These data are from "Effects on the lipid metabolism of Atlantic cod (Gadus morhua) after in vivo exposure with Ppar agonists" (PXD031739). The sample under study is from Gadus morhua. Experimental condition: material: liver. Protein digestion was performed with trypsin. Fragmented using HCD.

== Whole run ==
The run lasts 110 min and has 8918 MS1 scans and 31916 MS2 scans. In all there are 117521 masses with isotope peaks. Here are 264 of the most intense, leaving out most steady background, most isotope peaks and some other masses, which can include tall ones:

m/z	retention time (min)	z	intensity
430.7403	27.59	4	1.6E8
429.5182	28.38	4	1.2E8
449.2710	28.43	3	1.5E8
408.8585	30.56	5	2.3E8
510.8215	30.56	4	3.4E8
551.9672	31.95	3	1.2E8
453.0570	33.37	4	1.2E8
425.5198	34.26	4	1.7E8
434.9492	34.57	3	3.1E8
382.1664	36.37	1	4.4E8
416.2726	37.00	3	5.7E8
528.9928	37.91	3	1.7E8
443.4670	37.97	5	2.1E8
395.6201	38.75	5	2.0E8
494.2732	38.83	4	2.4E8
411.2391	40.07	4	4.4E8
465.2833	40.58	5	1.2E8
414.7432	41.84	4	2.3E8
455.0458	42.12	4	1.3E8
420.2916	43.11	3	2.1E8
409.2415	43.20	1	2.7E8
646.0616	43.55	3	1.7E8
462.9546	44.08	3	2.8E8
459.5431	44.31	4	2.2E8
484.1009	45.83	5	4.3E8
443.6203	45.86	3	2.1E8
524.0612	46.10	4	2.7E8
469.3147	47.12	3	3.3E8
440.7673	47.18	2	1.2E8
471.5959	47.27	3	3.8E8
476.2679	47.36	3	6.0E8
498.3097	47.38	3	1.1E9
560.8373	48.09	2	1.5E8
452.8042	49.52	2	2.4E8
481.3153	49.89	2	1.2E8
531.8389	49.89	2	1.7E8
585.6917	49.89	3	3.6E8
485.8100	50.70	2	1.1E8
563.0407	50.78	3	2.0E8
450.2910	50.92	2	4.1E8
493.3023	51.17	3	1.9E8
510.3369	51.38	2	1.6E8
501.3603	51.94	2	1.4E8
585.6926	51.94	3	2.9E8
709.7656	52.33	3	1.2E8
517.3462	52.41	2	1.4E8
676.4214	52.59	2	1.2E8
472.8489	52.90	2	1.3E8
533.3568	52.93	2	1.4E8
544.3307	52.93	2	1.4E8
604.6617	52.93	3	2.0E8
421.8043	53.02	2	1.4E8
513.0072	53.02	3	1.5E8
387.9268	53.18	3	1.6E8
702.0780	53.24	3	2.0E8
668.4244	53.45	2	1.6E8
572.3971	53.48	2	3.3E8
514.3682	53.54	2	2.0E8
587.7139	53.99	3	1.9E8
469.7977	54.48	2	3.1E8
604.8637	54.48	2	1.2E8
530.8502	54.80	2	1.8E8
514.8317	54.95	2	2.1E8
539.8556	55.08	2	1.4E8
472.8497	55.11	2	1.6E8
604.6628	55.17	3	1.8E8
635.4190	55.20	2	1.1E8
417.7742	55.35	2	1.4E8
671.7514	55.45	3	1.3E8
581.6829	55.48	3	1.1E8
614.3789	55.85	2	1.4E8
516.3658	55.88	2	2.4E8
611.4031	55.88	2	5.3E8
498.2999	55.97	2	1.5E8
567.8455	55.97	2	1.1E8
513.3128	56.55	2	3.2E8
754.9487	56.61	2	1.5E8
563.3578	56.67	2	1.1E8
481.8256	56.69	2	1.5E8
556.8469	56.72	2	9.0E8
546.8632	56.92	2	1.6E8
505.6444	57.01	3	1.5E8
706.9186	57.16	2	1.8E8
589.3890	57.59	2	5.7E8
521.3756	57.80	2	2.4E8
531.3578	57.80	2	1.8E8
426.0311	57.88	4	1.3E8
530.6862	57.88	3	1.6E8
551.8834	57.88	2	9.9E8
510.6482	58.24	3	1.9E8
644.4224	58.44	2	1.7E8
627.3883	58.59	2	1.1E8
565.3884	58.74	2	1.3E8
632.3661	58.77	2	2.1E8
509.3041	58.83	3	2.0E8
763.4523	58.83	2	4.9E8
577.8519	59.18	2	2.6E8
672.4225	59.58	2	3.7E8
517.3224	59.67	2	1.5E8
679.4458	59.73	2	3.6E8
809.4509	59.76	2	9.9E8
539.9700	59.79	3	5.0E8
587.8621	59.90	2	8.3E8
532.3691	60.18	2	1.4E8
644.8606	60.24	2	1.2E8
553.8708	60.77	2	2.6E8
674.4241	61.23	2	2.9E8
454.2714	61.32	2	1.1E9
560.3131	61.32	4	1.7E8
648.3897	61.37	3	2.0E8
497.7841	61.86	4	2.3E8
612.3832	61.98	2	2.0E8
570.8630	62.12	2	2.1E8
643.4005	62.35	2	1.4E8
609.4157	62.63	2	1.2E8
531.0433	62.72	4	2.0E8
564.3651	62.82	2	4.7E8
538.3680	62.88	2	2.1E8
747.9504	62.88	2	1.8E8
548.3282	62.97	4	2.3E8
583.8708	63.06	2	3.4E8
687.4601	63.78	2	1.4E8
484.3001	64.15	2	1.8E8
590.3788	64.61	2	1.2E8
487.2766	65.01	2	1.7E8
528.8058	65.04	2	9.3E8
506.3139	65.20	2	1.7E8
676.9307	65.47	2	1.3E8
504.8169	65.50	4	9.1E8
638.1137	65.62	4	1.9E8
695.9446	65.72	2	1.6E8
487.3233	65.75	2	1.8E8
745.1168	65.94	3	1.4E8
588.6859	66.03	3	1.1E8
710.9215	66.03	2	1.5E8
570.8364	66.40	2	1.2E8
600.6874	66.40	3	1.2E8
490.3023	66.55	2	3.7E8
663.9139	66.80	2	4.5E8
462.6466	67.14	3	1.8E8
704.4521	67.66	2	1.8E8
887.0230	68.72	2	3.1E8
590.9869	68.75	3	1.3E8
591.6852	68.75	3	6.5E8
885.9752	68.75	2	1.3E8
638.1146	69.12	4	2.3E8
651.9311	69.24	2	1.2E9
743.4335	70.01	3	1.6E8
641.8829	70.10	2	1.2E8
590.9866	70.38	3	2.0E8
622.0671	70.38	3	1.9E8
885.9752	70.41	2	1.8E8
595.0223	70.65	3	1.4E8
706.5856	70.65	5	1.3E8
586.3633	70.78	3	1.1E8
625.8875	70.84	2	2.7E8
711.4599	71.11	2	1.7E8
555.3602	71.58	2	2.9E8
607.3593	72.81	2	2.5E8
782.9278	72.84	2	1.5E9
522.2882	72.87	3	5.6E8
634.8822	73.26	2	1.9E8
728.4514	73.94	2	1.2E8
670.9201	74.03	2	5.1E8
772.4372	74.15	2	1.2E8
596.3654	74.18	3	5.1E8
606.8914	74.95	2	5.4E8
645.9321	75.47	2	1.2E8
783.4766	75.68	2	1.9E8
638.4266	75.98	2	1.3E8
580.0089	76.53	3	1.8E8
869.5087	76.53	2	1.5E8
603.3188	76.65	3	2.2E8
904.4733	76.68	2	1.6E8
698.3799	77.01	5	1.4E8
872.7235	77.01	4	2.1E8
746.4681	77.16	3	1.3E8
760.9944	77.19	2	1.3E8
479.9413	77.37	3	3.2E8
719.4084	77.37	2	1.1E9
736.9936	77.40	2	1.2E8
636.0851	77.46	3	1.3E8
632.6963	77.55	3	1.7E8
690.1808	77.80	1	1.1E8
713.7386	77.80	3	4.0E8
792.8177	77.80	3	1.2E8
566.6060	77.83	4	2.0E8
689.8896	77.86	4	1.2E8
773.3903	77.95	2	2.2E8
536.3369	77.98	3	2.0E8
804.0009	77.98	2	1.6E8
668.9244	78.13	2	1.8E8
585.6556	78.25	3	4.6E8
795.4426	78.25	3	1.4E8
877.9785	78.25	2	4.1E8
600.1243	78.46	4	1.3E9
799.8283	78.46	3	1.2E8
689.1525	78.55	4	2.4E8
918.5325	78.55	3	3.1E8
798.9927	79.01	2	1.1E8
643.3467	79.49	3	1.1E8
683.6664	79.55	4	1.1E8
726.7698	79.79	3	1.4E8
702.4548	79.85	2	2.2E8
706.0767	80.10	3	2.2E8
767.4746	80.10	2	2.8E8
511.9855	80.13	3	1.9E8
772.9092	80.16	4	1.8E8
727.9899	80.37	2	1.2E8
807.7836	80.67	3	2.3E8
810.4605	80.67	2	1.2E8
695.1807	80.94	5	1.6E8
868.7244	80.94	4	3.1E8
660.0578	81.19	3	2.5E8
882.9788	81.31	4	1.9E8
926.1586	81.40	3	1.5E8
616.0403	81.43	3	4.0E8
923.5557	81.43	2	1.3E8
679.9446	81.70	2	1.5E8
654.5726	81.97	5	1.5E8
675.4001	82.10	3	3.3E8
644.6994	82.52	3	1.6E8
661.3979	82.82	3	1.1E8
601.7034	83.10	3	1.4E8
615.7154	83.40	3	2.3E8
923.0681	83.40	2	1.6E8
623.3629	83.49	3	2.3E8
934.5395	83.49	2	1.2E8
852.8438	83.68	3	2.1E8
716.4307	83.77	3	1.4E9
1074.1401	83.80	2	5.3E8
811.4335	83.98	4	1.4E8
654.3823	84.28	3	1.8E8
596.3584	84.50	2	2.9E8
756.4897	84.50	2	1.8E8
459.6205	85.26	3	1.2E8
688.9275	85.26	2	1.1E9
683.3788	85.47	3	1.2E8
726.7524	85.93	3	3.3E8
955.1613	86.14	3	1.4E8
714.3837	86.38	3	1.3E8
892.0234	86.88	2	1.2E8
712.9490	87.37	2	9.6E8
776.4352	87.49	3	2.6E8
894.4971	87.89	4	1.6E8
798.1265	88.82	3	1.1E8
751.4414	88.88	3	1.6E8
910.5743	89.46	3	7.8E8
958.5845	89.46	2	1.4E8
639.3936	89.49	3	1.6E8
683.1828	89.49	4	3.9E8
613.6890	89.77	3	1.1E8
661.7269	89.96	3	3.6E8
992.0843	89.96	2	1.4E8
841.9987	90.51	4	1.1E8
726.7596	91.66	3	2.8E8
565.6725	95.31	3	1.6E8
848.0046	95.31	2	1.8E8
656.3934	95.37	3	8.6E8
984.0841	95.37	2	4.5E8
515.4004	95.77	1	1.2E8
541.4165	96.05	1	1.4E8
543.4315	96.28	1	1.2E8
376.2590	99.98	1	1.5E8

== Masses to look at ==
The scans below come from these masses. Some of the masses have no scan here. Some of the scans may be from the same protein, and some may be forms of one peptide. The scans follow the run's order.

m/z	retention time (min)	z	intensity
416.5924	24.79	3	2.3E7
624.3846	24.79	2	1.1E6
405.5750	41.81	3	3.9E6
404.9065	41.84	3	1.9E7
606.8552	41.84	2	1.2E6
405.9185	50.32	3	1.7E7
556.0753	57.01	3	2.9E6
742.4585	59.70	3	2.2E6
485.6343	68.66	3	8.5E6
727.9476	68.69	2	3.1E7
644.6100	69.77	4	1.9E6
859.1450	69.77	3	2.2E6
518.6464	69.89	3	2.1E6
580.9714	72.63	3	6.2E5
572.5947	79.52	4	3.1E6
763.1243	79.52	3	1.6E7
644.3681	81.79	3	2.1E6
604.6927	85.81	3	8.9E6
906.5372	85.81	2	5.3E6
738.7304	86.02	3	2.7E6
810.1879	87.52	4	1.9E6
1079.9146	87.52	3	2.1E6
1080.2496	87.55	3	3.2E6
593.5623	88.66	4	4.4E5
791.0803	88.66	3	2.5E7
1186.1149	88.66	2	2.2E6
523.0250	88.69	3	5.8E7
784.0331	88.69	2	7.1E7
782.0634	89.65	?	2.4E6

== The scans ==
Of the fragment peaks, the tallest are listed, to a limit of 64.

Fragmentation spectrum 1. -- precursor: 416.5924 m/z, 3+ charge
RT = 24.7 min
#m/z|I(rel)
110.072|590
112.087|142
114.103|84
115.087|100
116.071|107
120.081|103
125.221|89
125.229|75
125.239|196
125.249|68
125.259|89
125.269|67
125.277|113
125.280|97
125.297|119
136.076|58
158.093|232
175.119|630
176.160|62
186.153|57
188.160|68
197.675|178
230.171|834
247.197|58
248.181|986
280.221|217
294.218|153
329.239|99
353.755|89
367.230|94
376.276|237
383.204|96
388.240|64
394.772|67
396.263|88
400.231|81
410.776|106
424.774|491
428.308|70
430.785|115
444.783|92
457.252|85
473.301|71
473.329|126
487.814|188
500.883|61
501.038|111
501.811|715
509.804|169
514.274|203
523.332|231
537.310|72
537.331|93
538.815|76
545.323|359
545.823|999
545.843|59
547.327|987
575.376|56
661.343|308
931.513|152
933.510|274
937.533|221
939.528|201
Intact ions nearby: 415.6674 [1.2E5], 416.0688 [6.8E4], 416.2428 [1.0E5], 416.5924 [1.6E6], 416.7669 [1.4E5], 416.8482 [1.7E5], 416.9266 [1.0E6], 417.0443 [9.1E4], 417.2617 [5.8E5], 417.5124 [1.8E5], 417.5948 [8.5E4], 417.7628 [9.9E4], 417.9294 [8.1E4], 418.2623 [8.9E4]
Identified fragments: 175.12 = y1, 400.23 = y4, 457.25 = y5, 514.27 = y6, 661.34 = y7, 294.22 = b1^2, 396.26 = b3^2, 424.77 = b4^2, 473.30 = b5^2, 501.81 = b6^2, 537.33 = b7^2, 158.09 = y1-NH3, 383.20 = y4-NH3, 112.09 = Imm-R-NH3, 120.08 = Imm-F, 230.17 = intact tag
Possible sequences:
  [TMT6plex]-K[TMT6plex]FGGPGAR - 0.99
Protein: Small ribosomal subunit protein uS9 (A0A8C4YY52)

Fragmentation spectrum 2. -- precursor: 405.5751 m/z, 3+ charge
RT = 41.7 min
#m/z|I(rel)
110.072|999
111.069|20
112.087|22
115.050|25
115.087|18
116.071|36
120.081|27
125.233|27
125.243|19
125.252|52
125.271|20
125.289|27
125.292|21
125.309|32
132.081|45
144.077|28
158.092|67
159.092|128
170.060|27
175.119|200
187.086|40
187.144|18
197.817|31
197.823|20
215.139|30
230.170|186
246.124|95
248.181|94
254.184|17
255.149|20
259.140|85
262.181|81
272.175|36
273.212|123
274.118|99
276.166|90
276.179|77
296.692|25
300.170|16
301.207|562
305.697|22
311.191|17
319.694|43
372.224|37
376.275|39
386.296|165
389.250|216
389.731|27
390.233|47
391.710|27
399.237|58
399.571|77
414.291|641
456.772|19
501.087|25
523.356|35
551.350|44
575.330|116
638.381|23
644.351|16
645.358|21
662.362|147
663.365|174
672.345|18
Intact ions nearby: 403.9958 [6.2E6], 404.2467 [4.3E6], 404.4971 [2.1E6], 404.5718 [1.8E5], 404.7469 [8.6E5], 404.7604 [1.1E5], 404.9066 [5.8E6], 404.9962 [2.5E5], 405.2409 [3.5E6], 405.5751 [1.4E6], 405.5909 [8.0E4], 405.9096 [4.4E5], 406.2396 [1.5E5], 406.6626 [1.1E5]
Identified fragments: 175.12 = y1, 276.17 = y2, 389.25 = y3, 575.33 = y4, 662.36 = y5, 301.21 = b1, 414.29 = b2, 551.35 = b3, 276.18 = b3^2, 638.38 = b4, 319.69 = b4^2, 158.09 = y1-NH3, 259.14 = y2-NH3, 372.22 = y3-NH3, 644.35 = y5-H2O, 273.21 = a1, 386.30 = a2, 523.36 = a3, 187.14 = internal-LT-CO, 215.14 = internal-LT, 246.12 = internal-SW-CO, 272.18 = internal-WL-CO, 274.12 = internal-SW, 300.17 = internal-WL, 110.07 = Imm-H, 112.09 = Imm-R-NH3, 159.09 = Imm-W, 230.17 = intact tag, 645.36 = y5-H2O 13C, 663.37 = y5 13C
Possible sequences:
  [TMT6plex]-ALHSWLTR isolated at M+2 - 0.99
Protein: Proteasome subunit beta (A0A8C4Z7Y3)

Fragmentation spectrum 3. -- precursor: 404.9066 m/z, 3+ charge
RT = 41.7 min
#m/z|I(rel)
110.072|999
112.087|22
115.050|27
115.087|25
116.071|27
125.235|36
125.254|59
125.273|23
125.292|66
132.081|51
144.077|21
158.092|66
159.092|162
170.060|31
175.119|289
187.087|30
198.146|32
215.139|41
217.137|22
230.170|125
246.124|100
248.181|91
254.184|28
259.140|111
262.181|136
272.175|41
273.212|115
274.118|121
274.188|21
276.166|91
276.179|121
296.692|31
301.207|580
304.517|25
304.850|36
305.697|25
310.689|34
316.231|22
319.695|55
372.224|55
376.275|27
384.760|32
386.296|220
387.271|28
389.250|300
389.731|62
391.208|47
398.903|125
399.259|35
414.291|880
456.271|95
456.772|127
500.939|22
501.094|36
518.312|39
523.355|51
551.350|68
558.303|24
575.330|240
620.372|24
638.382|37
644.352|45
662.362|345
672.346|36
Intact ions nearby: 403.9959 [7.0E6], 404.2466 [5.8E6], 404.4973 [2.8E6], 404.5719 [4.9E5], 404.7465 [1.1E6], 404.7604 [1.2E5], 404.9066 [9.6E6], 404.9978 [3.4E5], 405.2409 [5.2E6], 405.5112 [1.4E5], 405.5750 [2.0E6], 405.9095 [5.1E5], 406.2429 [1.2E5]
Identified fragments: 175.12 = y1, 276.17 = y2, 389.25 = y3, 575.33 = y4, 662.36 = y5, 301.21 = b1, 414.29 = b2, 551.35 = b3, 276.18 = b3^2, 638.38 = b4, 319.70 = b4^2, 158.09 = y1-NH3, 259.14 = y2-NH3, 372.22 = y3-NH3, 558.30 = y4-NH3, 644.35 = y5-H2O, 391.21 = y6-H2O^2, 620.37 = b4-H2O, 310.69 = b4-H2O^2, 273.21 = a1, 386.30 = a2, 523.36 = a3, 398.90 = prec-H2O^3, 215.14 = internal-LT, 246.12 = internal-SW-CO, 274.12 = internal-SW, 110.07 = Imm-H, 112.09 = Imm-R-NH3, 159.09 = Imm-W, 230.17 = intact tag
Possible sequences:
  [TMT6plex]-ALHSWLTR - 0.99
Protein: Proteasome subunit beta (A0A8C4Z7Y3)

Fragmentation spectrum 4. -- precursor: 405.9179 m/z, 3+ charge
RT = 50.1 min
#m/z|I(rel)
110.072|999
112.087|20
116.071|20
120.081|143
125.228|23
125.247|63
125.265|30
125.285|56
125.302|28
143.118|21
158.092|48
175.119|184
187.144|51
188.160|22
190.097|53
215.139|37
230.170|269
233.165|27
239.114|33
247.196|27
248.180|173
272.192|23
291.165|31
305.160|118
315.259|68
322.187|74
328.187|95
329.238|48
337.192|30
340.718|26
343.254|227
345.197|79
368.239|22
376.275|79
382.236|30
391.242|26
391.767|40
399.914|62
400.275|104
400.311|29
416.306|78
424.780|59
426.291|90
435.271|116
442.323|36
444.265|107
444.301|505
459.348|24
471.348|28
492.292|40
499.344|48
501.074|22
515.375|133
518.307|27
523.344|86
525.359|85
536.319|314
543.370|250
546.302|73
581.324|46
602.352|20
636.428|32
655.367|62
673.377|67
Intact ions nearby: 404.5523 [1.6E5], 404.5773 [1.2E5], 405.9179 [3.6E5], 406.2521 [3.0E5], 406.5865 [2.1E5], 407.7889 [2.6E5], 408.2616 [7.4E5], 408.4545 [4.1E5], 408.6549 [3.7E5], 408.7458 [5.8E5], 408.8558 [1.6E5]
Identified fragments: 175.12 = y1, 322.19 = y2, 435.27 = y3, 536.32 = y4, 673.38 = y5, 337.19 = y5^2, 343.25 = b1, 444.30 = b2, 543.37 = b3, 340.72 = b4^2, 391.24 = b5^2, 158.09 = y1-NH3, 305.16 = y2-NH3, 518.31 = y4-H2O, 655.37 = y5-H2O, 328.19 = y5-H2O^2, 426.29 = b2-H2O, 525.36 = b3-H2O, 382.24 = b5-H2O^2, 315.26 = a1, 416.31 = a2, 515.38 = a3, 399.91 = prec-H2O^3, 187.14 = internal-TL-CO, 215.14 = internal-TL, 239.11 = internal-HT, 110.07 = Imm-H, 112.09 = Imm-R-NH3, 120.08 = Imm-F, 230.17 = intact tag
Possible sequences:
  [TMT6plex]-LTVHTLFR - 0.99
Protein: Acyl-coenzyme A thioesterase 4-like (A0A8C5ACW4)

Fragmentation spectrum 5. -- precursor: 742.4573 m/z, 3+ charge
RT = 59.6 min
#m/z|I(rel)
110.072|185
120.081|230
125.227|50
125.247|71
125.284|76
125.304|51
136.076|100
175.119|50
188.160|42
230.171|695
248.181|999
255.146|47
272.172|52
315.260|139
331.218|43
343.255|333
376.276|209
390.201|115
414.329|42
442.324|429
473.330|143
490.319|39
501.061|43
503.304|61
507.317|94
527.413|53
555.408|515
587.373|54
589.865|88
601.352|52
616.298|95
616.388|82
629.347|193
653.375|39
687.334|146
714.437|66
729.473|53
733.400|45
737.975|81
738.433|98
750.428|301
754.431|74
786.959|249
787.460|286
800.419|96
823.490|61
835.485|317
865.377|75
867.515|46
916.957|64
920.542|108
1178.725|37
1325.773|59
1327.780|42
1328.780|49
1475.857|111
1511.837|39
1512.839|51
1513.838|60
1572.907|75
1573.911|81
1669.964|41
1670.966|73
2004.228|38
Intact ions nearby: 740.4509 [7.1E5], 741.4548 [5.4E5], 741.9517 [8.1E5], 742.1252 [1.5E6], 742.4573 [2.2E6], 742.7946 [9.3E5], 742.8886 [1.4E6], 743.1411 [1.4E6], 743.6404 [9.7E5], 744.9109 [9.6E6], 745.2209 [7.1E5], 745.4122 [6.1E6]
Identified fragments: 175.12 = y1, 272.17 = y2, 653.38 = y6, 750.43 = y7, 1178.73 = y9, 589.87 = y9^2, 1475.86 = y12, 738.43 = y12^2, 1572.91 = y13, 786.96 = y13^2, 1669.96 = y14, 835.49 = y14^2, 343.26 = b1, 442.32 = b2, 555.41 = b3, 737.98 = b10^2, 255.15 = y2-NH3, 733.40 = y7-NH3, 315.26 = a1, 414.33 = a2, 527.41 = a3, 823.49 = internal-PPAEAK[TMT6plex], 230.17 = intact tag, 787.46 = y13^2 13C, 1573.91 = y13 13C, 1670.97 = y14 13C
Possible sequences:
  [TMT6plex]-IVLPPPAEAK[TMT6plex]PPGLNPR isolated at M+1 - 0.99
Protein: Uncharacterized LOC115546977 (LOC115546983, A0A8C5C2Y3)

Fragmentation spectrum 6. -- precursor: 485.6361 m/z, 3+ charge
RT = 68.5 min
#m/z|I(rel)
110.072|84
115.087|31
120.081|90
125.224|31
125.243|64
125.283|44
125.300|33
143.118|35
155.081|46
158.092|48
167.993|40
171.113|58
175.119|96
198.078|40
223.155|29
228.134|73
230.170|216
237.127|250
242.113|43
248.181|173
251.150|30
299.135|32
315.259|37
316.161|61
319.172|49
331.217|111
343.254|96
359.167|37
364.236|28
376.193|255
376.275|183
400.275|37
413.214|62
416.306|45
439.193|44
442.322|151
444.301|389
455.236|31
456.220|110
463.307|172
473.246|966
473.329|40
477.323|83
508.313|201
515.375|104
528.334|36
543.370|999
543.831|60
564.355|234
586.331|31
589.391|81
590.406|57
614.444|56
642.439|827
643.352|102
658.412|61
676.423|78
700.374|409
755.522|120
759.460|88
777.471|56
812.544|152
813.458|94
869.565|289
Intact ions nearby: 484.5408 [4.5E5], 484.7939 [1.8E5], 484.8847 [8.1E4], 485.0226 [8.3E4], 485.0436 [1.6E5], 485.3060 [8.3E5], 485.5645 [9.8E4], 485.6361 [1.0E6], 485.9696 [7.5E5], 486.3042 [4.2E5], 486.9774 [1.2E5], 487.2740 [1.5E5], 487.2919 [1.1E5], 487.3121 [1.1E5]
Identified fragments: 175.12 = y1, 319.17 = y3, 376.19 = y4, 473.25 = y5, 237.13 = y5^2, 586.33 = y6, 643.35 = y7, 700.37 = y8, 813.46 = y9, 331.22 = b1, 444.30 = b2, 543.37 = b3, 642.44 = b4, 755.52 = b5, 812.54 = b6, 869.57 = b7, 158.09 = y1-NH3, 359.17 = y4-NH3, 455.24 = y5-H2O, 456.22 = y5-NH3, 416.31 = a2, 515.38 = a3, 614.44 = a4, 143.12 = internal-LG-CO, 155.08 = internal-PG, 171.11 = internal-LG, 228.13 = internal-LGG, 242.11 = internal-PGS, 299.14 = internal-PGSG, 230.17 = intact tag
Possible sequences:
  [TMT6plex]-TLVVLGGLPGSGR - 0.99
Protein: 2',3'-cyclic-nucleotide 3'-phosphodiesterase (cnp, A0A8C5CQI3)

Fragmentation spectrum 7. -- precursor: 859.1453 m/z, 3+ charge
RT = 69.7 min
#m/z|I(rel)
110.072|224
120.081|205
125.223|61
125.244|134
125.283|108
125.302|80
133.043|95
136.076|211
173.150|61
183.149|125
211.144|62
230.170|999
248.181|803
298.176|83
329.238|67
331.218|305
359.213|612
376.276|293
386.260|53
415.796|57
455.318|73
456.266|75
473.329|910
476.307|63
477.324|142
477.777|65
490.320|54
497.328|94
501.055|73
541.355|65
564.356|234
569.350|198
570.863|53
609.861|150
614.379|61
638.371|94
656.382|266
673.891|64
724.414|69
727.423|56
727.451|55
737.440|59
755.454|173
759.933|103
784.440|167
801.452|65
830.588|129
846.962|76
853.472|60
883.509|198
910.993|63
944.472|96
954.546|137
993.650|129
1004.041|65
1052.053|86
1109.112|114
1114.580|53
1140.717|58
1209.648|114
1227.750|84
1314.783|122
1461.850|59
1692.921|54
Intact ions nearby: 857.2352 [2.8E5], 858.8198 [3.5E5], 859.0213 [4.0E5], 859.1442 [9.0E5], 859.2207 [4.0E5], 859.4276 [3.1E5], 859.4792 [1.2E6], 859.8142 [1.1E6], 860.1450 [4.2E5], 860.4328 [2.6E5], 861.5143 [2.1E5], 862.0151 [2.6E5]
Identified fragments: 376.28 = y1, 473.33 = y2, 830.59 = y3, 415.80 = y3^2, 993.65 = y4, 497.33 = y4^2, 1140.72 = y5, 570.86 = y5^2, 1227.75 = y6, 614.38 = y6^2, 1314.78 = y7, 1461.85 = y8, 1692.92 = y10, 846.96 = y10^2, 910.99 = y11^2, 1004.04 = y13^2, 1109.11 = y15^2, 359.21 = b1, 456.27 = b2, 569.35 = b3, 656.38 = b4, 755.45 = b5, 883.51 = b6, 954.55 = b7, 1114.58 = b8, 1052.05 = b14^2, 455.32 = y2-H2O, 638.37 = b4-H2O, 737.44 = b5-H2O, 331.22 = a1, 541.36 = a3, 727.45 = a5, 853.47 = prec-NH3^3, 183.15 = internal-PI-CO, 211.14 = internal-PI, 298.18 = internal-PIS, 120.08 = Imm-F, 133.04 = Imm-C(cam), 136.08 = Imm-Y, 230.17 = intact tag
Possible sequences:
  [TMT6plex]-EPISVQAC[Carbamidomethyl]FSSFYK[TMT6plex]PK[TMT6plex] - 0.99
Protein: 2',3'-cyclic-nucleotide 3'-phosphodiesterase (cnp, A0A8C5CQI3)

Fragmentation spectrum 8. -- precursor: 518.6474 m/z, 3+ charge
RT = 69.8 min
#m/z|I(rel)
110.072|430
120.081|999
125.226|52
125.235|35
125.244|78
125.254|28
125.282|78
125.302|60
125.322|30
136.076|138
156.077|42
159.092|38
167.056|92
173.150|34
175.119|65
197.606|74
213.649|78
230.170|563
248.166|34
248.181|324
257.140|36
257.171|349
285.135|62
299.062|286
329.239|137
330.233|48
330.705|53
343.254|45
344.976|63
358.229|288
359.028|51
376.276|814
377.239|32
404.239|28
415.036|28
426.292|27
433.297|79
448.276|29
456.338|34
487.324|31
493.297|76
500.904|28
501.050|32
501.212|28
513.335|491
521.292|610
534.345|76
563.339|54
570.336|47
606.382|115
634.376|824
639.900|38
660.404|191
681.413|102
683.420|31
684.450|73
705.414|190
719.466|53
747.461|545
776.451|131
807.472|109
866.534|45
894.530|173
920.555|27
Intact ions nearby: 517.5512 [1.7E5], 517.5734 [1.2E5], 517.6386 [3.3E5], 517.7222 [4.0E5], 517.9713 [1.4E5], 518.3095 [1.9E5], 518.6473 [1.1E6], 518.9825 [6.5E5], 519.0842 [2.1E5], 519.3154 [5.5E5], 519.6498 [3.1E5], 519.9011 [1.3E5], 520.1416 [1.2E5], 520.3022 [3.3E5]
Identified fragments: 376.28 = y1, 513.34 = y2, 257.17 = y2^2, 660.40 = y3, 330.71 = y3^2, 807.47 = y4, 404.24 = y4^2, 920.56 = y5, 358.23 = b1, 521.29 = b2, 634.38 = b3, 747.46 = b4, 894.53 = b5, 330.23 = a1, 493.30 = a2, 606.38 = a3, 719.47 = a4, 866.53 = a5, 257.14 = internal-FH-CO, 285.14 = internal-FH, 110.07 = Imm-H, 120.08 = Imm-F, 136.08 = Imm-Y, 230.17 = intact tag
Possible sequences:
  [TMT6plex]-QYLLFFHK[TMT6plex] - 0.99
Protein: Calcium uniporter protein (mcu, A0A8C5AEN3)

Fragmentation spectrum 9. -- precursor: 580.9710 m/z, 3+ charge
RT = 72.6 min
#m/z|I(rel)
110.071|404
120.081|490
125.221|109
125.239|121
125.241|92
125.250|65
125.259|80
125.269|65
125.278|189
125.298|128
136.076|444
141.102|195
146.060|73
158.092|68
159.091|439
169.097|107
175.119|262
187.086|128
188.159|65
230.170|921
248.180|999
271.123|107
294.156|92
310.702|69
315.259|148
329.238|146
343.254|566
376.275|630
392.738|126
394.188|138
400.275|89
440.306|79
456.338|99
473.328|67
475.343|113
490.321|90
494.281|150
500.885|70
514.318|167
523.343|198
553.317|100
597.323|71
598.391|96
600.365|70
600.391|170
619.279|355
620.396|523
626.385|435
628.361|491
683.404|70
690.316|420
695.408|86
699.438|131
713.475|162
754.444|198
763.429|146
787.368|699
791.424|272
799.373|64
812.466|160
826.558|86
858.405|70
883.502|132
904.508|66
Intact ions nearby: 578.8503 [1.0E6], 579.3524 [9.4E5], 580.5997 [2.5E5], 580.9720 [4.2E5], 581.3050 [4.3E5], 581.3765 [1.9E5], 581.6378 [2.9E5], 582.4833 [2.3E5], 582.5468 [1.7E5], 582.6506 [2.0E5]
Identified fragments: 175.12 = y1, 619.28 = y6, 690.32 = y7, 787.37 = y8, 394.19 = y8^2, 858.41 = y9, 343.25 = b1, 440.31 = b2, 626.39 = b3, 812.47 = b4, 883.50 = b5, 158.09 = y1-NH3, 315.26 = a1, 598.39 = a3, 159.09 = Imm-W, 230.17 = intact tag
Possible sequences:
  [TMT6plex]-LPWWAAPAGGSNER - 0.99
Protein: Uncharacterized LOC115546977 (LOC115546983, A0A8C5C2Y3)

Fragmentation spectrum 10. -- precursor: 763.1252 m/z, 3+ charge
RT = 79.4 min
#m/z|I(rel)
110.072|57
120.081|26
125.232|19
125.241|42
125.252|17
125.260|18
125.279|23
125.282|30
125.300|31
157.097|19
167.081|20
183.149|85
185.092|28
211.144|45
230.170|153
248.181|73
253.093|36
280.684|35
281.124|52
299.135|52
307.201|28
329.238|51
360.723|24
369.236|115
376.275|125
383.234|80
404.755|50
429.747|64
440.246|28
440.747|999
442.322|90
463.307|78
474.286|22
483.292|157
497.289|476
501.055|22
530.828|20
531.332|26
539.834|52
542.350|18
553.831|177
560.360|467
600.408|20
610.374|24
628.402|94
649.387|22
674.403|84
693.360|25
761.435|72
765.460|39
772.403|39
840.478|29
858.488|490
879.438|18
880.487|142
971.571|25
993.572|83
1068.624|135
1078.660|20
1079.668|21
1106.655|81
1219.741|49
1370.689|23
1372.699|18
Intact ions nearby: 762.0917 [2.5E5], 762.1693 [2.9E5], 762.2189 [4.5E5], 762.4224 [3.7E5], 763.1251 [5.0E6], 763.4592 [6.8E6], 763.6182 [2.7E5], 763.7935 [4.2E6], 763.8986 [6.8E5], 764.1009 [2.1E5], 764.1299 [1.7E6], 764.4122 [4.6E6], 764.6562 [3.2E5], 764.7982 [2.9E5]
Identified fragments: 376.28 = y1, 463.31 = y2, 560.36 = y3, 280.68 = y3^2, 674.40 = y4, 761.44 = y5, 858.49 = y6, 429.75 = y6^2, 971.57 = y7, 1068.62 = y8, 329.24 = b1, 442.32 = b2, 628.40 = b3, 765.46 = b4, 383.23 = b4^2, 880.49 = b5, 440.75 = b5^2, 993.57 = b6, 497.29 = b6^2, 1106.66 = b7, 553.83 = b7^2, 1219.74 = b8, 610.37 = b8^2, 542.35 = y3-H2O, 840.48 = y6-H2O, 600.41 = a3, 1078.66 = a7, 157.10 = internal-PS-CO, 167.08 = internal-PS-H2O, 183.15 = internal-LP-CO, 185.09 = internal-PS, 211.14 = internal-LP, 253.09 = internal-HD, 281.12 = internal-PSN-H2O, 299.14 = internal-PSN, 110.07 = Imm-H, 230.17 = intact tag, 1079.67 = a7 13C
Possible sequences:
  [TMT6plex]-VIWHDLLLPIPSNPSK[TMT6plex] - 0.99
Protein: Acyl-coenzyme A thioesterase 4-like (A0A8C5ACW4)

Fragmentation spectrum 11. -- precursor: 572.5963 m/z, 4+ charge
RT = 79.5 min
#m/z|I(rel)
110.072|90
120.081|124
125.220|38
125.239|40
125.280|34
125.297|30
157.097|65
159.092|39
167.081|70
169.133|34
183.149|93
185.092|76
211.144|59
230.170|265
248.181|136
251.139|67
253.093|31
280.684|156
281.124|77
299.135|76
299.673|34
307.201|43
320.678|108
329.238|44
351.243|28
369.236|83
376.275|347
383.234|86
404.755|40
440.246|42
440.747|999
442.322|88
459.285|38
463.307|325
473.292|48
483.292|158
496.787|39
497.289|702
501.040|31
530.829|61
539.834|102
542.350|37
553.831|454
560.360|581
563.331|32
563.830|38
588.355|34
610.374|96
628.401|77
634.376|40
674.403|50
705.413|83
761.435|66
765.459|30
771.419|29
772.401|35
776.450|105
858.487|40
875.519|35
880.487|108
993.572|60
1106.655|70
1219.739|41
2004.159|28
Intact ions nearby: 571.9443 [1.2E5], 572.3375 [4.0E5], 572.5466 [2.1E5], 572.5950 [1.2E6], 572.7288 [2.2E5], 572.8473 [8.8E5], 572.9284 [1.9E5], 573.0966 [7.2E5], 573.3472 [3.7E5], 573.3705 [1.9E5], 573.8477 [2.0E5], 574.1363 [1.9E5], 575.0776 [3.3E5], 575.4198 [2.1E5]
The same neutral mass as scan 10, in a different charge state and at about the same time. Shared peaks include scan 10's b8^2, y1, y2, y3, y3^2, y4, y5 and y6.
Identified fragments: 376.28 = y1, 463.31 = y2, 560.36 = y3, 280.68 = y3^2, 674.40 = y4, 761.44 = y5, 858.49 = y6, 329.24 = b1, 442.32 = b2, 628.40 = b3, 765.46 = b4, 383.23 = b4^2, 880.49 = b5, 440.75 = b5^2, 993.57 = b6, 497.29 = b6^2, 1106.66 = b7, 553.83 = b7^2, 1219.74 = b8, 610.37 = b8^2, 542.35 = y3-H2O, 157.10 = internal-PS-CO, 167.08 = internal-PS-H2O, 183.15 = internal-LP-CO, 185.09 = internal-PS, 211.14 = internal-LP, 253.09 = internal-HD, 281.12 = internal-PSN-H2O, 299.14 = internal-PSN, 110.07 = Imm-H, 159.09 = Imm-W, 230.17 = intact tag
Possible sequences:
  [TMT6plex]-VIWHDLLLPIPSNPSK[TMT6plex] - 0.99
Protein: Acyl-coenzyme A thioesterase 4-like (A0A8C5ACW4)

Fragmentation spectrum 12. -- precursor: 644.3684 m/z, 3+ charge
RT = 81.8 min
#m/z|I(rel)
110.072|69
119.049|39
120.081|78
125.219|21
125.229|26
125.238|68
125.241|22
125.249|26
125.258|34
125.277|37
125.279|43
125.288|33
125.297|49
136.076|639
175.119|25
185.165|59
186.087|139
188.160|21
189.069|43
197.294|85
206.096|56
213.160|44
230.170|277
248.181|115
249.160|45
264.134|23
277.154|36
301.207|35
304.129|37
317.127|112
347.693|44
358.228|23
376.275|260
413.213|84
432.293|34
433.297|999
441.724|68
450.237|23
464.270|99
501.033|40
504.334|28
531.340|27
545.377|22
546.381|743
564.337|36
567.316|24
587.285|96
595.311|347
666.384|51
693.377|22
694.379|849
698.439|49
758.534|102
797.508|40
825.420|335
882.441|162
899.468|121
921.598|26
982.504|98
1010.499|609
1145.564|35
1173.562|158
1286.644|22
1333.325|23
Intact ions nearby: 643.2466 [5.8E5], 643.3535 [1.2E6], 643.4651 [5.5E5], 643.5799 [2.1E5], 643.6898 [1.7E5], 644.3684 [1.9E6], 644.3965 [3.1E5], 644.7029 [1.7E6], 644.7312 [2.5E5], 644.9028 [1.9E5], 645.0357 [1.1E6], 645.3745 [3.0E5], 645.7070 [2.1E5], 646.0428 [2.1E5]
Identified fragments: 376.28 = y1, 433.30 = y2, 546.38 = y3, 758.53 = y5, 921.60 = y6, 301.21 = b1, 464.27 = b2, 595.31 = b3, 694.38 = b4, 825.42 = b5, 882.44 = b6, 1010.50 = b7, 1173.56 = b8, 1286.64 = b9, 567.32 = a3, 666.38 = a4, 982.50 = a7, 1145.56 = a8, 185.17 = internal-LV-CO, 186.09 = internal-GQ, 189.07 = internal-MG, 213.16 = internal-LV, 249.16 = internal-YL-CO, 277.15 = internal-YL, 317.13 = internal-MGQ, 136.08 = Imm-Y, 230.17 = intact tag
Possible sequences:
  [TMT6plex]-AYMVMGQYLVLGK[TMT6plex] - 0.99
Protein: Uncharacterized LOC115546977 (LOC115546983, A0A8C5C2Y3)

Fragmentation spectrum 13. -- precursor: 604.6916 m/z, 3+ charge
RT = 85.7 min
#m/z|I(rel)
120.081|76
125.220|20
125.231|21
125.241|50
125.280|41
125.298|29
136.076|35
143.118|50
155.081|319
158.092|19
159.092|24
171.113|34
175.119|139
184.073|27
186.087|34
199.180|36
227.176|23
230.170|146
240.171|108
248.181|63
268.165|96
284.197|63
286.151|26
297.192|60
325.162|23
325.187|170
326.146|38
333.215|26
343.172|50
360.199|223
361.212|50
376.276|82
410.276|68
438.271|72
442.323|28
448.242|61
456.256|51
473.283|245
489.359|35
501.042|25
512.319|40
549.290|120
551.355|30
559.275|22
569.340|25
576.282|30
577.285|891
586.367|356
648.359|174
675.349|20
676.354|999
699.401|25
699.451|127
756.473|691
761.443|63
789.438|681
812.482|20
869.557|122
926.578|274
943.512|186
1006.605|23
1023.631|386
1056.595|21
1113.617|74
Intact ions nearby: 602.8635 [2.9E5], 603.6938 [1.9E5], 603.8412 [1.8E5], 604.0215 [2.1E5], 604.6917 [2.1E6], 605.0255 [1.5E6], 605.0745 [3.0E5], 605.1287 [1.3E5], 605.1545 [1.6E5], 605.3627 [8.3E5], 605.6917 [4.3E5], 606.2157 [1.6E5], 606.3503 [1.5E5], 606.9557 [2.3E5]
Identified fragments: 175.12 = y1, 360.20 = y3, 473.28 = y4, 586.37 = y5, 699.45 = y6, 756.47 = y7, 869.56 = y8, 926.58 = y9, 1023.63 = y10, 512.32 = y10^2, 361.21 = b1, 448.24 = b2, 577.29 = b3, 676.35 = b4, 789.44 = b5, 943.51 = b7, 1056.60 = b8, 1113.62 = b9, 158.09 = y1-NH3, 286.15 = y2-NH3, 343.17 = y3-NH3, 456.26 = y4-NH3, 569.34 = y5-NH3, 1006.61 = y10-NH3, 559.28 = b3-H2O, 333.22 = a1, 549.29 = a3, 648.36 = a4, 761.44 = a5, 143.12 = internal-GI-CO, 155.08 = internal-PG, 171.11 = internal-GI, 186.09 = internal-GQ, 199.18 = internal-II-CO, 227.18 = internal-II, 268.17 = internal-LPG, 284.20 = internal-IGI, 325.19 = internal-PGIG, 438.27 = internal-PGIGI, 551.36 = internal-PGIGII, 230.17 = intact tag
Possible sequences:
  [TMT6plex]-MSEVLPGIGIILGQR - 0.99
Protein: a variant or close relative of Uncharacterized LOC115546977 (LOC115546983, A0A8C5C2Y3)

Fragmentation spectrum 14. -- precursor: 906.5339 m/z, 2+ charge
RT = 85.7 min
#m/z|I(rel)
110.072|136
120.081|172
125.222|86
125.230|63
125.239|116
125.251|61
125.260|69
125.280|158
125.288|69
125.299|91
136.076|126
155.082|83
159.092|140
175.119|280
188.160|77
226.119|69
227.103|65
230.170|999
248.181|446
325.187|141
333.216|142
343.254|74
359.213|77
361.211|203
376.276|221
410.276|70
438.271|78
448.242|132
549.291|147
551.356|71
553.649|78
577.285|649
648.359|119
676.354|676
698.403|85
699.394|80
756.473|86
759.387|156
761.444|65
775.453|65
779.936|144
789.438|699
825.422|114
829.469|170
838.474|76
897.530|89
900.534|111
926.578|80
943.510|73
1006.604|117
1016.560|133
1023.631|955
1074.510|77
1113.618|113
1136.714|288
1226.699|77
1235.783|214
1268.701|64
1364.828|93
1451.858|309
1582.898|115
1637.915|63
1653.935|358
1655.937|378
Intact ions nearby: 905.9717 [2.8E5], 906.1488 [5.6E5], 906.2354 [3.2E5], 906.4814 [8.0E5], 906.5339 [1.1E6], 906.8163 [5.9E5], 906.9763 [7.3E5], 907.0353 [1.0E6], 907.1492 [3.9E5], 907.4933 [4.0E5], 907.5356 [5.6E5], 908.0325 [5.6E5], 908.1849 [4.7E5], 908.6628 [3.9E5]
The same neutral mass as scan 13, in a different charge state and at about the same time. The peaks in common include that scan's b4, b5, b7, b9, y1, y7, y9 and y10.
Identified fragments: 175.12 = y1, 756.47 = y7, 926.58 = y9, 1023.63 = y10, 1136.71 = y11, 1235.78 = y12, 1364.83 = y13, 1451.86 = y14, 361.21 = b1, 448.24 = b2, 577.29 = b3, 676.35 = b4, 789.44 = b5, 943.51 = b7, 1113.62 = b9, 1226.70 = b10, 1006.60 = y10-NH3, 333.22 = a1, 549.29 = a3, 648.36 = a4, 761.44 = a5, 897.53 = prec-H2O^2, 155.08 = internal-PG, 325.19 = internal-PGIG, 438.27 = internal-PGIGI, 551.36 = internal-PGIGII, 230.17 = intact tag
Possible sequences:
  [TMT6plex]-MSEVLPGIGIILGQR - 0.99
Protein: a variant or close relative of Uncharacterized LOC115546977 (LOC115546983, A0A8C5C2Y3)

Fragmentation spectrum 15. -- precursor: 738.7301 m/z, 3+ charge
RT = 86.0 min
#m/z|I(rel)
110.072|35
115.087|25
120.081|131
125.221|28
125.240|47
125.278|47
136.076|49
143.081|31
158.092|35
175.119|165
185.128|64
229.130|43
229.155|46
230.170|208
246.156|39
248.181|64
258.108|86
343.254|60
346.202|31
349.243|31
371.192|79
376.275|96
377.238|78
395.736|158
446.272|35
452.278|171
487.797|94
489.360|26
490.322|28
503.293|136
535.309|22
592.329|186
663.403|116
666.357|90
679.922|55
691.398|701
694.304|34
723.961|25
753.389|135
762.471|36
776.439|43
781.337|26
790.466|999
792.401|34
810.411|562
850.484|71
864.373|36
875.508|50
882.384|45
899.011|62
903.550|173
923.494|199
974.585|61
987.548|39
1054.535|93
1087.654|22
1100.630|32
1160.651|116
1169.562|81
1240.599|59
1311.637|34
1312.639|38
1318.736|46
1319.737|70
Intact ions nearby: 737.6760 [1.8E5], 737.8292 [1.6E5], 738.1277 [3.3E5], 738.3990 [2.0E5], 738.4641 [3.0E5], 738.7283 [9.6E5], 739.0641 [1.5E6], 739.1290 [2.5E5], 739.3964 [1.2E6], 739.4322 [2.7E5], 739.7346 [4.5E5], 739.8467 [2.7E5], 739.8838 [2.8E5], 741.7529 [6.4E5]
Identified fragments: 175.12 = y1, 246.16 = y2, 446.27 = y4, 503.29 = y5, 666.36 = y6, 753.39 = y7, 810.41 = y8, 923.49 = y9, 1054.54 = y10, 1169.56 = y11, 1240.60 = y12, 1311.64 = y13, 377.24 = b1, 535.31 = b3, 592.33 = b4, 691.40 = b5, 790.47 = b6, 903.55 = b7, 974.59 = b8, 1160.65 = b10, 158.09 = y1-NH3, 229.13 = y2-NH3, 792.40 = y8-H2O, 349.24 = a1, 663.40 = a5, 762.47 = a6, 115.09 = internal-AA-CO, 143.08 = internal-AA, 185.13 = internal-IA, 258.11 = internal-AAD, 371.19 = internal-IAAD, 120.08 = Imm-F, 136.08 = Imm-Y, 230.17 = intact tag, 1312.64 = y13 13C
Possible sequences:
  [TMT6plex]-FTGGVVIAADMLGSYGSLAR - 0.99
Protein: Proteasome subunit beta (A0A8C4Z7Y3)

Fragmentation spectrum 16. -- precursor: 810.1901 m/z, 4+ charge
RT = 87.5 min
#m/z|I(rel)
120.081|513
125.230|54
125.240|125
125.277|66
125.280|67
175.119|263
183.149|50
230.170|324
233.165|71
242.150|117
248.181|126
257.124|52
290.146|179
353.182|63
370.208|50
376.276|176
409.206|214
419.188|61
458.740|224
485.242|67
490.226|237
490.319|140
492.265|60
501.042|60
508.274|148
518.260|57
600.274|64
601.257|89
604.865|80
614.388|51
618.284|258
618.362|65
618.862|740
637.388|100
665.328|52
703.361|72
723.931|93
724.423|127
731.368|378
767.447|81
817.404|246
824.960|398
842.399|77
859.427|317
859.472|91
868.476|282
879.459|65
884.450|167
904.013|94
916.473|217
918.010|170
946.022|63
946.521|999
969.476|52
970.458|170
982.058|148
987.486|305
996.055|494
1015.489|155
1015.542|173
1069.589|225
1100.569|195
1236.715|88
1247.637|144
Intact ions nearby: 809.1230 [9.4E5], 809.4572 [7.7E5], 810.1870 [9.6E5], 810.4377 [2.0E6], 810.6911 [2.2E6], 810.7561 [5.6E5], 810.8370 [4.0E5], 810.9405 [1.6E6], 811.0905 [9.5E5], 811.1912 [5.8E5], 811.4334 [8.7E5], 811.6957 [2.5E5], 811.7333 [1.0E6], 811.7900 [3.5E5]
Identified fragments: 175.12 = y1, 290.15 = y2, 419.19 = y3, 490.23 = y4, 618.28 = y5, 731.37 = y6, 859.43 = y7, 987.49 = y8, 1100.57 = y9, 1247.64 = y10, 518.26 = b2, 665.33 = b3, 879.46 = b5, 1236.72 = b6, 618.86 = b6^2, 723.93 = b8^2, 767.45 = b9^2, 824.96 = b10^2, 868.48 = b11^2, 918.01 = b12^2, 946.52 = b13^2, 996.06 = b14^2, 1069.59 = b15^2, 600.27 = y5-H2O, 601.26 = y5-NH3, 842.40 = y7-NH3, 969.48 = y8-H2O, 970.46 = y8-NH3, 485.24 = y8-H2O^2, 859.47 = b11-H2O^2, 242.15 = internal-LQ, 257.12 = internal-QQ, 370.21 = internal-LQQ, 120.08 = Imm-F, 230.17 = intact tag
Possible sequences:
  [TMT6plex]-C[Carbamidomethyl]QFTLK[TMT6plex]PLSDSVGVFLQQLQAEDR - 0.99
Protein: Calcium uniporter protein (mcu, A0A8C5AEN3)

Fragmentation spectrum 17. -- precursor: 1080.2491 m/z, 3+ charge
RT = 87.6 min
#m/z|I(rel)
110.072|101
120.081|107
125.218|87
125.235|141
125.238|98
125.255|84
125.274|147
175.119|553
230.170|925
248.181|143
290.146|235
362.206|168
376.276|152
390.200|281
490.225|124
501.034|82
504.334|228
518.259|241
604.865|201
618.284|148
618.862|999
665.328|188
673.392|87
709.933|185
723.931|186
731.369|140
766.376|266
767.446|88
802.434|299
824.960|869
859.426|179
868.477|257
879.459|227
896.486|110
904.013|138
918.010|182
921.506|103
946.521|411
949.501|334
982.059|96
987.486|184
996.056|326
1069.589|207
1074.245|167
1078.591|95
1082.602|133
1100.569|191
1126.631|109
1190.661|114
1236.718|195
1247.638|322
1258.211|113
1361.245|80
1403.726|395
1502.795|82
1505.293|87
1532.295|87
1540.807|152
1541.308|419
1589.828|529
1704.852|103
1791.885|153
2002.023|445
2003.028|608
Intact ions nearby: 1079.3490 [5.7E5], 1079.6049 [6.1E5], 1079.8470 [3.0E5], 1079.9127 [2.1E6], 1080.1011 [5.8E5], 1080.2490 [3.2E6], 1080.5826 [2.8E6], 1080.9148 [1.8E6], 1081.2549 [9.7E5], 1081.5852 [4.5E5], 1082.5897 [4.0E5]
Identified fragments: 175.12 = y1, 290.15 = y2, 490.23 = y4, 618.28 = y5, 731.37 = y6, 859.43 = y7, 987.49 = y8, 1100.57 = y9, 1247.64 = y10, 1403.73 = y12, 1502.80 = y13, 1589.83 = y14, 1704.85 = y15, 1791.89 = y16, 2002.02 = y18, 390.20 = b1, 518.26 = b2, 665.33 = b3, 766.38 = b4, 879.46 = b5, 1236.72 = b6, 618.86 = b6^2, 723.93 = b8^2, 767.45 = b9^2, 824.96 = b10^2, 868.48 = b11^2, 918.01 = b12^2, 946.52 = b13^2, 996.06 = b14^2, 1069.59 = b15^2, 362.21 = a1, 1074.25 = prec-NH3^3, 120.08 = Imm-F, 230.17 = intact tag, 2003.03 = y18 13C
Possible sequences:
  [TMT6plex]-C[Carbamidomethyl]QFTLK[TMT6plex]PLSDSVGVFLQQLQAEDR isolated at M+1 - 0.99
Protein: Calcium uniporter protein (mcu, A0A8C5AEN3)

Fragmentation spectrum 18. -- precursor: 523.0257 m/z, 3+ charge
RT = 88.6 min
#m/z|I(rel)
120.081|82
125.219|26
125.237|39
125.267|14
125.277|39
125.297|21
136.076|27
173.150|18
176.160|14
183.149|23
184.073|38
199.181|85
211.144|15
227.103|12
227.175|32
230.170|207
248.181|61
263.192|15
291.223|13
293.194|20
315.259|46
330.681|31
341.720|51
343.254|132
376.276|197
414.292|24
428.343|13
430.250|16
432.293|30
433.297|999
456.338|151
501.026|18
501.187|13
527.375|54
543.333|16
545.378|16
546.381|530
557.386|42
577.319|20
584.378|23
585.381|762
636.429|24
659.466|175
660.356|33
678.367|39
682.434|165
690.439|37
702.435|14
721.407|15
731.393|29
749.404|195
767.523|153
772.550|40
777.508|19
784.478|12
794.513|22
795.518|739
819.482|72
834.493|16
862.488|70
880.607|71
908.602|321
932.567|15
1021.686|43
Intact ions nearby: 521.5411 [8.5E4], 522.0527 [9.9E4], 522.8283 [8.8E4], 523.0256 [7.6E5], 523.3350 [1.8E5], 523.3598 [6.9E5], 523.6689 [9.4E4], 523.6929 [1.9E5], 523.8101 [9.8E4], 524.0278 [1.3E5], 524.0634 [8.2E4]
Identified fragments: 376.28 = y1, 433.30 = y2, 546.38 = y3, 659.47 = y4, 772.55 = y5, 343.25 = b1, 456.34 = b2, 585.38 = b3, 682.43 = b4, 795.52 = b5, 908.60 = b6, 1021.69 = b7, 777.51 = b5-H2O, 315.26 = a1, 428.34 = a2, 557.39 = a3, 767.52 = a5, 880.61 = a6, 183.15 = internal-PL-CO, 199.18 = internal-LL-CO, 211.14 = internal-PL, 227.10 = internal-EP, 227.18 = internal-LL, 230.17 = intact tag
Possible sequences:
  [TMT6plex]-LLEPLLLLGK[TMT6plex] - 0.99
Protein: Small ribosomal subunit protein uS9 (A0A8C4YY52)

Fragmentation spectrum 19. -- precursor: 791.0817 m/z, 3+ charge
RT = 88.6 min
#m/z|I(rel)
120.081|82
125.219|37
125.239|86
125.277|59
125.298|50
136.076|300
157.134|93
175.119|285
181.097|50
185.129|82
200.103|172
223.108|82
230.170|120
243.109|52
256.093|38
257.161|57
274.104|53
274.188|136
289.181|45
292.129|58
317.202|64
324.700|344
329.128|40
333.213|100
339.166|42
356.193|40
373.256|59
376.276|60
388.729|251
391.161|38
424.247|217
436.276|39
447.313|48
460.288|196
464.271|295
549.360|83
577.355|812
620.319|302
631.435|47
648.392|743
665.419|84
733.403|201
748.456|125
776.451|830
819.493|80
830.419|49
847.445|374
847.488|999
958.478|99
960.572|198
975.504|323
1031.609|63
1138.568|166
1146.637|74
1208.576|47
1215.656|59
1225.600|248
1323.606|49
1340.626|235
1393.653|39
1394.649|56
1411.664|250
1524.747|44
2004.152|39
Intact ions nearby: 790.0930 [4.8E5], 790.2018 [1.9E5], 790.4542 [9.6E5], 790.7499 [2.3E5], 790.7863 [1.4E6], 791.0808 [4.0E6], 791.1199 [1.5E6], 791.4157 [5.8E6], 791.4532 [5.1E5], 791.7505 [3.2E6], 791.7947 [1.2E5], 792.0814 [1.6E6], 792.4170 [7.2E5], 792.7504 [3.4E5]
Identified fragments: 175.12 = y1, 274.19 = y2, 373.26 = y3, 460.29 = y4, 620.32 = y5, 733.40 = y6, 847.45 = y7, 975.50 = y8, 1138.57 = y9, 1225.60 = y10, 1340.63 = y11, 1411.66 = y12, 1524.75 = y13, 317.20 = b1, 464.27 = b2, 577.36 = b3, 648.39 = b4, 776.45 = b5, 847.49 = b6, 960.57 = b7, 1031.61 = b8, 1146.64 = b9, 257.16 = y2-NH3, 830.42 = y7-NH3, 958.48 = y8-NH3, 1208.58 = y10-NH3, 1323.61 = y11-NH3, 1393.65 = y12-H2O, 1394.65 = y12-NH3, 1215.66 = b10-H2O, 436.28 = a2, 549.36 = a3, 748.46 = a5, 819.49 = a6, 157.13 = internal-LA-CO, 185.13 = internal-LA, 200.10 = internal-AQ, 243.11 = internal-QN, 256.09 = internal-ADS-H2O, 274.10 = internal-ADS, 292.13 = internal-YQ, 356.19 = internal-QNL, 120.08 = Imm-F, 136.08 = Imm-Y, 230.17 = intact tag
Possible sequences:
  [TMT6plex]-SFLAQAIADSYQNLC[Carbamidomethyl]SVVR - 0.99
Protein: 2',3'-cyclic-nucleotide 3'-phosphodiesterase (cnp, A0A8C5CQI3)

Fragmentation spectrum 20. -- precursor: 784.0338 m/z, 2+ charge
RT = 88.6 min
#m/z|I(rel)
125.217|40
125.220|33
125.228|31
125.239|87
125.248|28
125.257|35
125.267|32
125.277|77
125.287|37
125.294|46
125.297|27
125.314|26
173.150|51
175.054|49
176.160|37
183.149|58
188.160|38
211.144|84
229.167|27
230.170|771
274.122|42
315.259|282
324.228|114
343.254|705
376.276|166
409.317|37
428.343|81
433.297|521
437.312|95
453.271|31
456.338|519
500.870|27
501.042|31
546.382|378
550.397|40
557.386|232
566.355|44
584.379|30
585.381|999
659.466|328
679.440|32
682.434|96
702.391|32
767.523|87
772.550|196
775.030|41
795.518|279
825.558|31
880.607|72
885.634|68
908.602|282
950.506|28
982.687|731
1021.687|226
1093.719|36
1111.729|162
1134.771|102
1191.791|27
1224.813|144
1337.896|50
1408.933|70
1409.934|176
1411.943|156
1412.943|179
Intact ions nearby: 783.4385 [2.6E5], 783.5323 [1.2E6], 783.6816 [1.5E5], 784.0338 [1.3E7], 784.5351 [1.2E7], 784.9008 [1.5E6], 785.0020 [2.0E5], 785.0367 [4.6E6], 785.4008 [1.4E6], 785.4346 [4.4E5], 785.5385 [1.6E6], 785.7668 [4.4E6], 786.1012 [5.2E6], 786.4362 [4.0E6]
Same neutral mass as scan 18, in a different charge state and at about the same time. Recurring here: that scan's b5, b6, b7, y1, y2, y3, y4 and y5.
Identified fragments: 376.28 = y1, 433.30 = y2, 546.38 = y3, 659.47 = y4, 772.55 = y5, 885.63 = y6, 982.69 = y7, 1111.73 = y8, 1224.81 = y9, 343.25 = b1, 456.34 = b2, 585.38 = b3, 682.43 = b4, 795.52 = b5, 908.60 = b6, 1021.69 = b7, 1134.77 = b8, 1191.79 = b9, 1093.72 = y8-H2O, 315.26 = a1, 428.34 = a2, 557.39 = a3, 767.52 = a5, 880.61 = a6, 775.03 = prec-H2O^2, 183.15 = internal-PL-CO, 211.14 = internal-PL, 324.23 = internal-PLL, 437.31 = internal-PLLL, 453.27 = internal-LEPL, 550.40 = internal-PLLLL, 230.17 = intact tag
Possible sequences:
  [TMT6plex]-LLEPLLLLGK[TMT6plex] - 0.99
Protein: Small ribosomal subunit protein uS9 (A0A8C4YY52)

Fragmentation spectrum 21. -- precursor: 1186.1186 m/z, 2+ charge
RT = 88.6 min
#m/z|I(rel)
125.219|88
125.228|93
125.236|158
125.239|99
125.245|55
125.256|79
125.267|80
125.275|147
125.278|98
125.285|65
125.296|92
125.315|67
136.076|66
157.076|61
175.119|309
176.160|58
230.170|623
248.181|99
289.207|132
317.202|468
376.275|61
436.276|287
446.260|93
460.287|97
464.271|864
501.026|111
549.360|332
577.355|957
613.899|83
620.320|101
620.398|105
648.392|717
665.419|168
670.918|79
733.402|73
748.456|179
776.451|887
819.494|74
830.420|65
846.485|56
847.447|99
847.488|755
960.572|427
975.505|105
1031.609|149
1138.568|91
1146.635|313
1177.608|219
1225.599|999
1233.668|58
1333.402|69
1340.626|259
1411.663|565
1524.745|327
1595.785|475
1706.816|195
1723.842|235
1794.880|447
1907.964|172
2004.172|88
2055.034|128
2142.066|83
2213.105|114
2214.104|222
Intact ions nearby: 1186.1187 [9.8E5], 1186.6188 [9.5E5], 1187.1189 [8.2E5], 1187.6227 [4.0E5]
Same neutral mass as scan 19, in a different charge state and at about the same time. The peaks in common include that scan's y6, y7, y8, y9, y10, y11, y12 and y13.
Identified fragments: 175.12 = y1, 460.29 = y4, 620.32 = y5, 733.40 = y6, 847.45 = y7, 975.51 = y8, 1138.57 = y9, 1225.60 = y10, 1340.63 = y11, 1411.66 = y12, 1524.75 = y13, 1595.79 = y14, 1723.84 = y15, 1794.88 = y16, 1907.96 = y17, 2055.03 = y18, 317.20 = b1, 464.27 = b2, 577.36 = b3, 648.39 = b4, 776.45 = b5, 847.49 = b6, 960.57 = b7, 1031.61 = b8, 1146.64 = b9, 1233.67 = b10, 830.42 = y7-NH3, 1706.82 = y15-NH3, 446.26 = b2-H2O, 289.21 = a1, 436.28 = a2, 549.36 = a3, 620.40 = a4, 748.46 = a5, 819.49 = a6, 1177.61 = prec-NH3^2, 136.08 = Imm-Y, 230.17 = intact tag
Possible sequences:
  [TMT6plex]-SFLAQAIADSYQNLC[Carbamidomethyl]SVVR - 0.99
Protein: 2',3'-cyclic-nucleotide 3'-phosphodiesterase (cnp, A0A8C5CQI3)

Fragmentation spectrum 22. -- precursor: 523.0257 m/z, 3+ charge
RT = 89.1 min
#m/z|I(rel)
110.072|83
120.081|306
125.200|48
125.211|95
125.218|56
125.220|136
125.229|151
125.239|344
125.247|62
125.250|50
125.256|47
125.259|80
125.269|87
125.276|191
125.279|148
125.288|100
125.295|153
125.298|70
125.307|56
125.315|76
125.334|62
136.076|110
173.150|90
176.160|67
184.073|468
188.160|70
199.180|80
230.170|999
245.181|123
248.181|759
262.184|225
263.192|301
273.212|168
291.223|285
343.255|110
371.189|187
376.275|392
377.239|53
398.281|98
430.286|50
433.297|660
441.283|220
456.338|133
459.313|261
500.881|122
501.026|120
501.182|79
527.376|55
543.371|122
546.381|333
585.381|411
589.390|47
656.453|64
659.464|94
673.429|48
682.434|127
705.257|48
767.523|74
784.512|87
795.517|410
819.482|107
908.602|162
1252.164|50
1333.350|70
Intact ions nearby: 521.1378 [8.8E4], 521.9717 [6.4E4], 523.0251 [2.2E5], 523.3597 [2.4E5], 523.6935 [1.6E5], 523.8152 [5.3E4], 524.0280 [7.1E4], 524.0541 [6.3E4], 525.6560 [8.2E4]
The same precursor as scan 18. Recurring here: scan 18's b3, b4, b5, b6, y1, y2, y3 and y4.
Identified fragments: 376.28 = y1, 433.30 = y2, 546.38 = y3, 659.46 = y4, 343.26 = b1, 456.34 = b2, 585.38 = b3, 682.43 = b4, 795.52 = b5, 908.60 = b6, 767.52 = a5, 230.17 = intact tag
Possible sequences:
  [TMT6plex]-LLEPLLLLGK[TMT6plex] - 0.99
Protein: Small ribosomal subunit protein uS9 (A0A8C4YY52)

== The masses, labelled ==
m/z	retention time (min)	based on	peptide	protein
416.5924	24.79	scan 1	[TMT6plex]-K[TMT6plex]FGGPGAR	Small ribosomal subunit protein uS9 (A0A8C4YY52)
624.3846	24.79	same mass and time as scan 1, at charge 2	[TMT6plex]-K[TMT6plex]FGGPGAR	Small ribosomal subunit protein uS9 (A0A8C4YY52)
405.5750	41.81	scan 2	[TMT6plex]-ALHSWLTR isolated at M+2	Proteasome subunit beta (A0A8C4Z7Y3)
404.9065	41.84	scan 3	[TMT6plex]-ALHSWLTR	Proteasome subunit beta (A0A8C4Z7Y3)
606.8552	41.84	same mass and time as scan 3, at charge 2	[TMT6plex]-ALHSWLTR	Proteasome subunit beta (A0A8C4Z7Y3)
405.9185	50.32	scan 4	[TMT6plex]-LTVHTLFR	Acyl-coenzyme A thioesterase 4-like (A0A8C5ACW4)
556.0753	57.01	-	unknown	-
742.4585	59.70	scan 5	[TMT6plex]-IVLPPPAEAK[TMT6plex]PPGLNPR isolated at M+1	Uncharacterized LOC115546977 (A0A8C5C2Y3)
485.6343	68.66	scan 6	[TMT6plex]-TLVVLGGLPGSGR	cnp
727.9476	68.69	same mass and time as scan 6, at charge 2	[TMT6plex]-TLVVLGGLPGSGR	cnp
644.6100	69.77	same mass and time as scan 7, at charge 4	[TMT6plex]-EPISVQAC[Carbamidomethyl]FSSFYK[TMT6plex]PK[TMT6plex]	cnp
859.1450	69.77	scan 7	[TMT6plex]-EPISVQAC[Carbamidomethyl]FSSFYK[TMT6plex]PK[TMT6plex]	cnp
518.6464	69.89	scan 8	[TMT6plex]-QYLLFFHK[TMT6plex]	mcu
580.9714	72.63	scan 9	[TMT6plex]-LPWWAAPAGGSNER	Uncharacterized LOC115546977 (A0A8C5C2Y3)
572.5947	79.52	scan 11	[TMT6plex]-VIWHDLLLPIPSNPSK[TMT6plex]	Acyl-coenzyme A thioesterase 4-like (A0A8C5ACW4)
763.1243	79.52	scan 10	[TMT6plex]-VIWHDLLLPIPSNPSK[TMT6plex]	Acyl-coenzyme A thioesterase 4-like (A0A8C5ACW4)
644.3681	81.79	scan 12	[TMT6plex]-AYMVMGQYLVLGK[TMT6plex]	Uncharacterized LOC115546977 (A0A8C5C2Y3)
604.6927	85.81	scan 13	[TMT6plex]-MSEVLPGIGIILGQR	a variant or close relative of Uncharacterized LOC115546977 (A0A8C5C2Y3)
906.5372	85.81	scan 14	[TMT6plex]-MSEVLPGIGIILGQR	a variant or close relative of Uncharacterized LOC115546977 (A0A8C5C2Y3)
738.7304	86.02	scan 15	[TMT6plex]-FTGGVVIAADMLGSYGSLAR	Proteasome subunit beta (A0A8C4Z7Y3)
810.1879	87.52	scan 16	[TMT6plex]-C[Carbamidomethyl]QFTLK[TMT6plex]PLSDSVGVFLQQLQAEDR	mcu
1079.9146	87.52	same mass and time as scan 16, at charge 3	[TMT6plex]-C[Carbamidomethyl]QFTLK[TMT6plex]PLSDSVGVFLQQLQAEDR	mcu
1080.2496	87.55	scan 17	[TMT6plex]-C[Carbamidomethyl]QFTLK[TMT6plex]PLSDSVGVFLQQLQAEDR isolated at M+1	mcu
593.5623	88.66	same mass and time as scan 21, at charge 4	[TMT6plex]-SFLAQAIADSYQNLC[Carbamidomethyl]SVVR	cnp
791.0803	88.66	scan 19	[TMT6plex]-SFLAQAIADSYQNLC[Carbamidomethyl]SVVR	cnp
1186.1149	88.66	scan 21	[TMT6plex]-SFLAQAIADSYQNLC[Carbamidomethyl]SVVR	cnp
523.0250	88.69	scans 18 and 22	[TMT6plex]-LLEPLLLLGK[TMT6plex]	Small ribosomal subunit protein uS9 (A0A8C4YY52)
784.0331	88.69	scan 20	[TMT6plex]-LLEPLLLLGK[TMT6plex]	Small ribosomal subunit protein uS9 (A0A8C4YY52)
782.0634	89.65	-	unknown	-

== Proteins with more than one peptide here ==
- Scans 1, 18, 20 and 22: 2 peptides of Small ribosomal subunit protein uS9 (A0A8C4YY52). These scans cover residues 54-63 and 134-141 of its 149 residues.
- Scans 2, 3 and 15: 2 peptides of Proteasome subunit beta (A0A8C4Z7Y3). These scans cover residues 54-73 and 125-132 of its 257 residues.
- Scans 4, 10 and 11: 2 peptides of Acyl-coenzyme A thioesterase 4-like (A0A8C5ACW4). These scans cover residues 36-43 and 342-357 of its 438 residues.
- Scans 5, 9, 12, 13 and 14: 4 peptides of Uncharacterized LOC115546977 (LOC115546983, A0A8C5C2Y3) or of its close relatives.
- Scans 6, 7, 19 and 21: 3 peptides of 2',3'-cyclic-nucleotide 3'-phosphodiesterase (cnp, A0A8C5CQI3). These scans cover residues 423-454 and 751-766 of its 786 residues.
- Scans 8, 16 and 17: 2 peptides of Calcium uniporter protein (mcu, A0A8C5AEN3). These scans cover residues 212-235 and 413-420 of its 467 residues.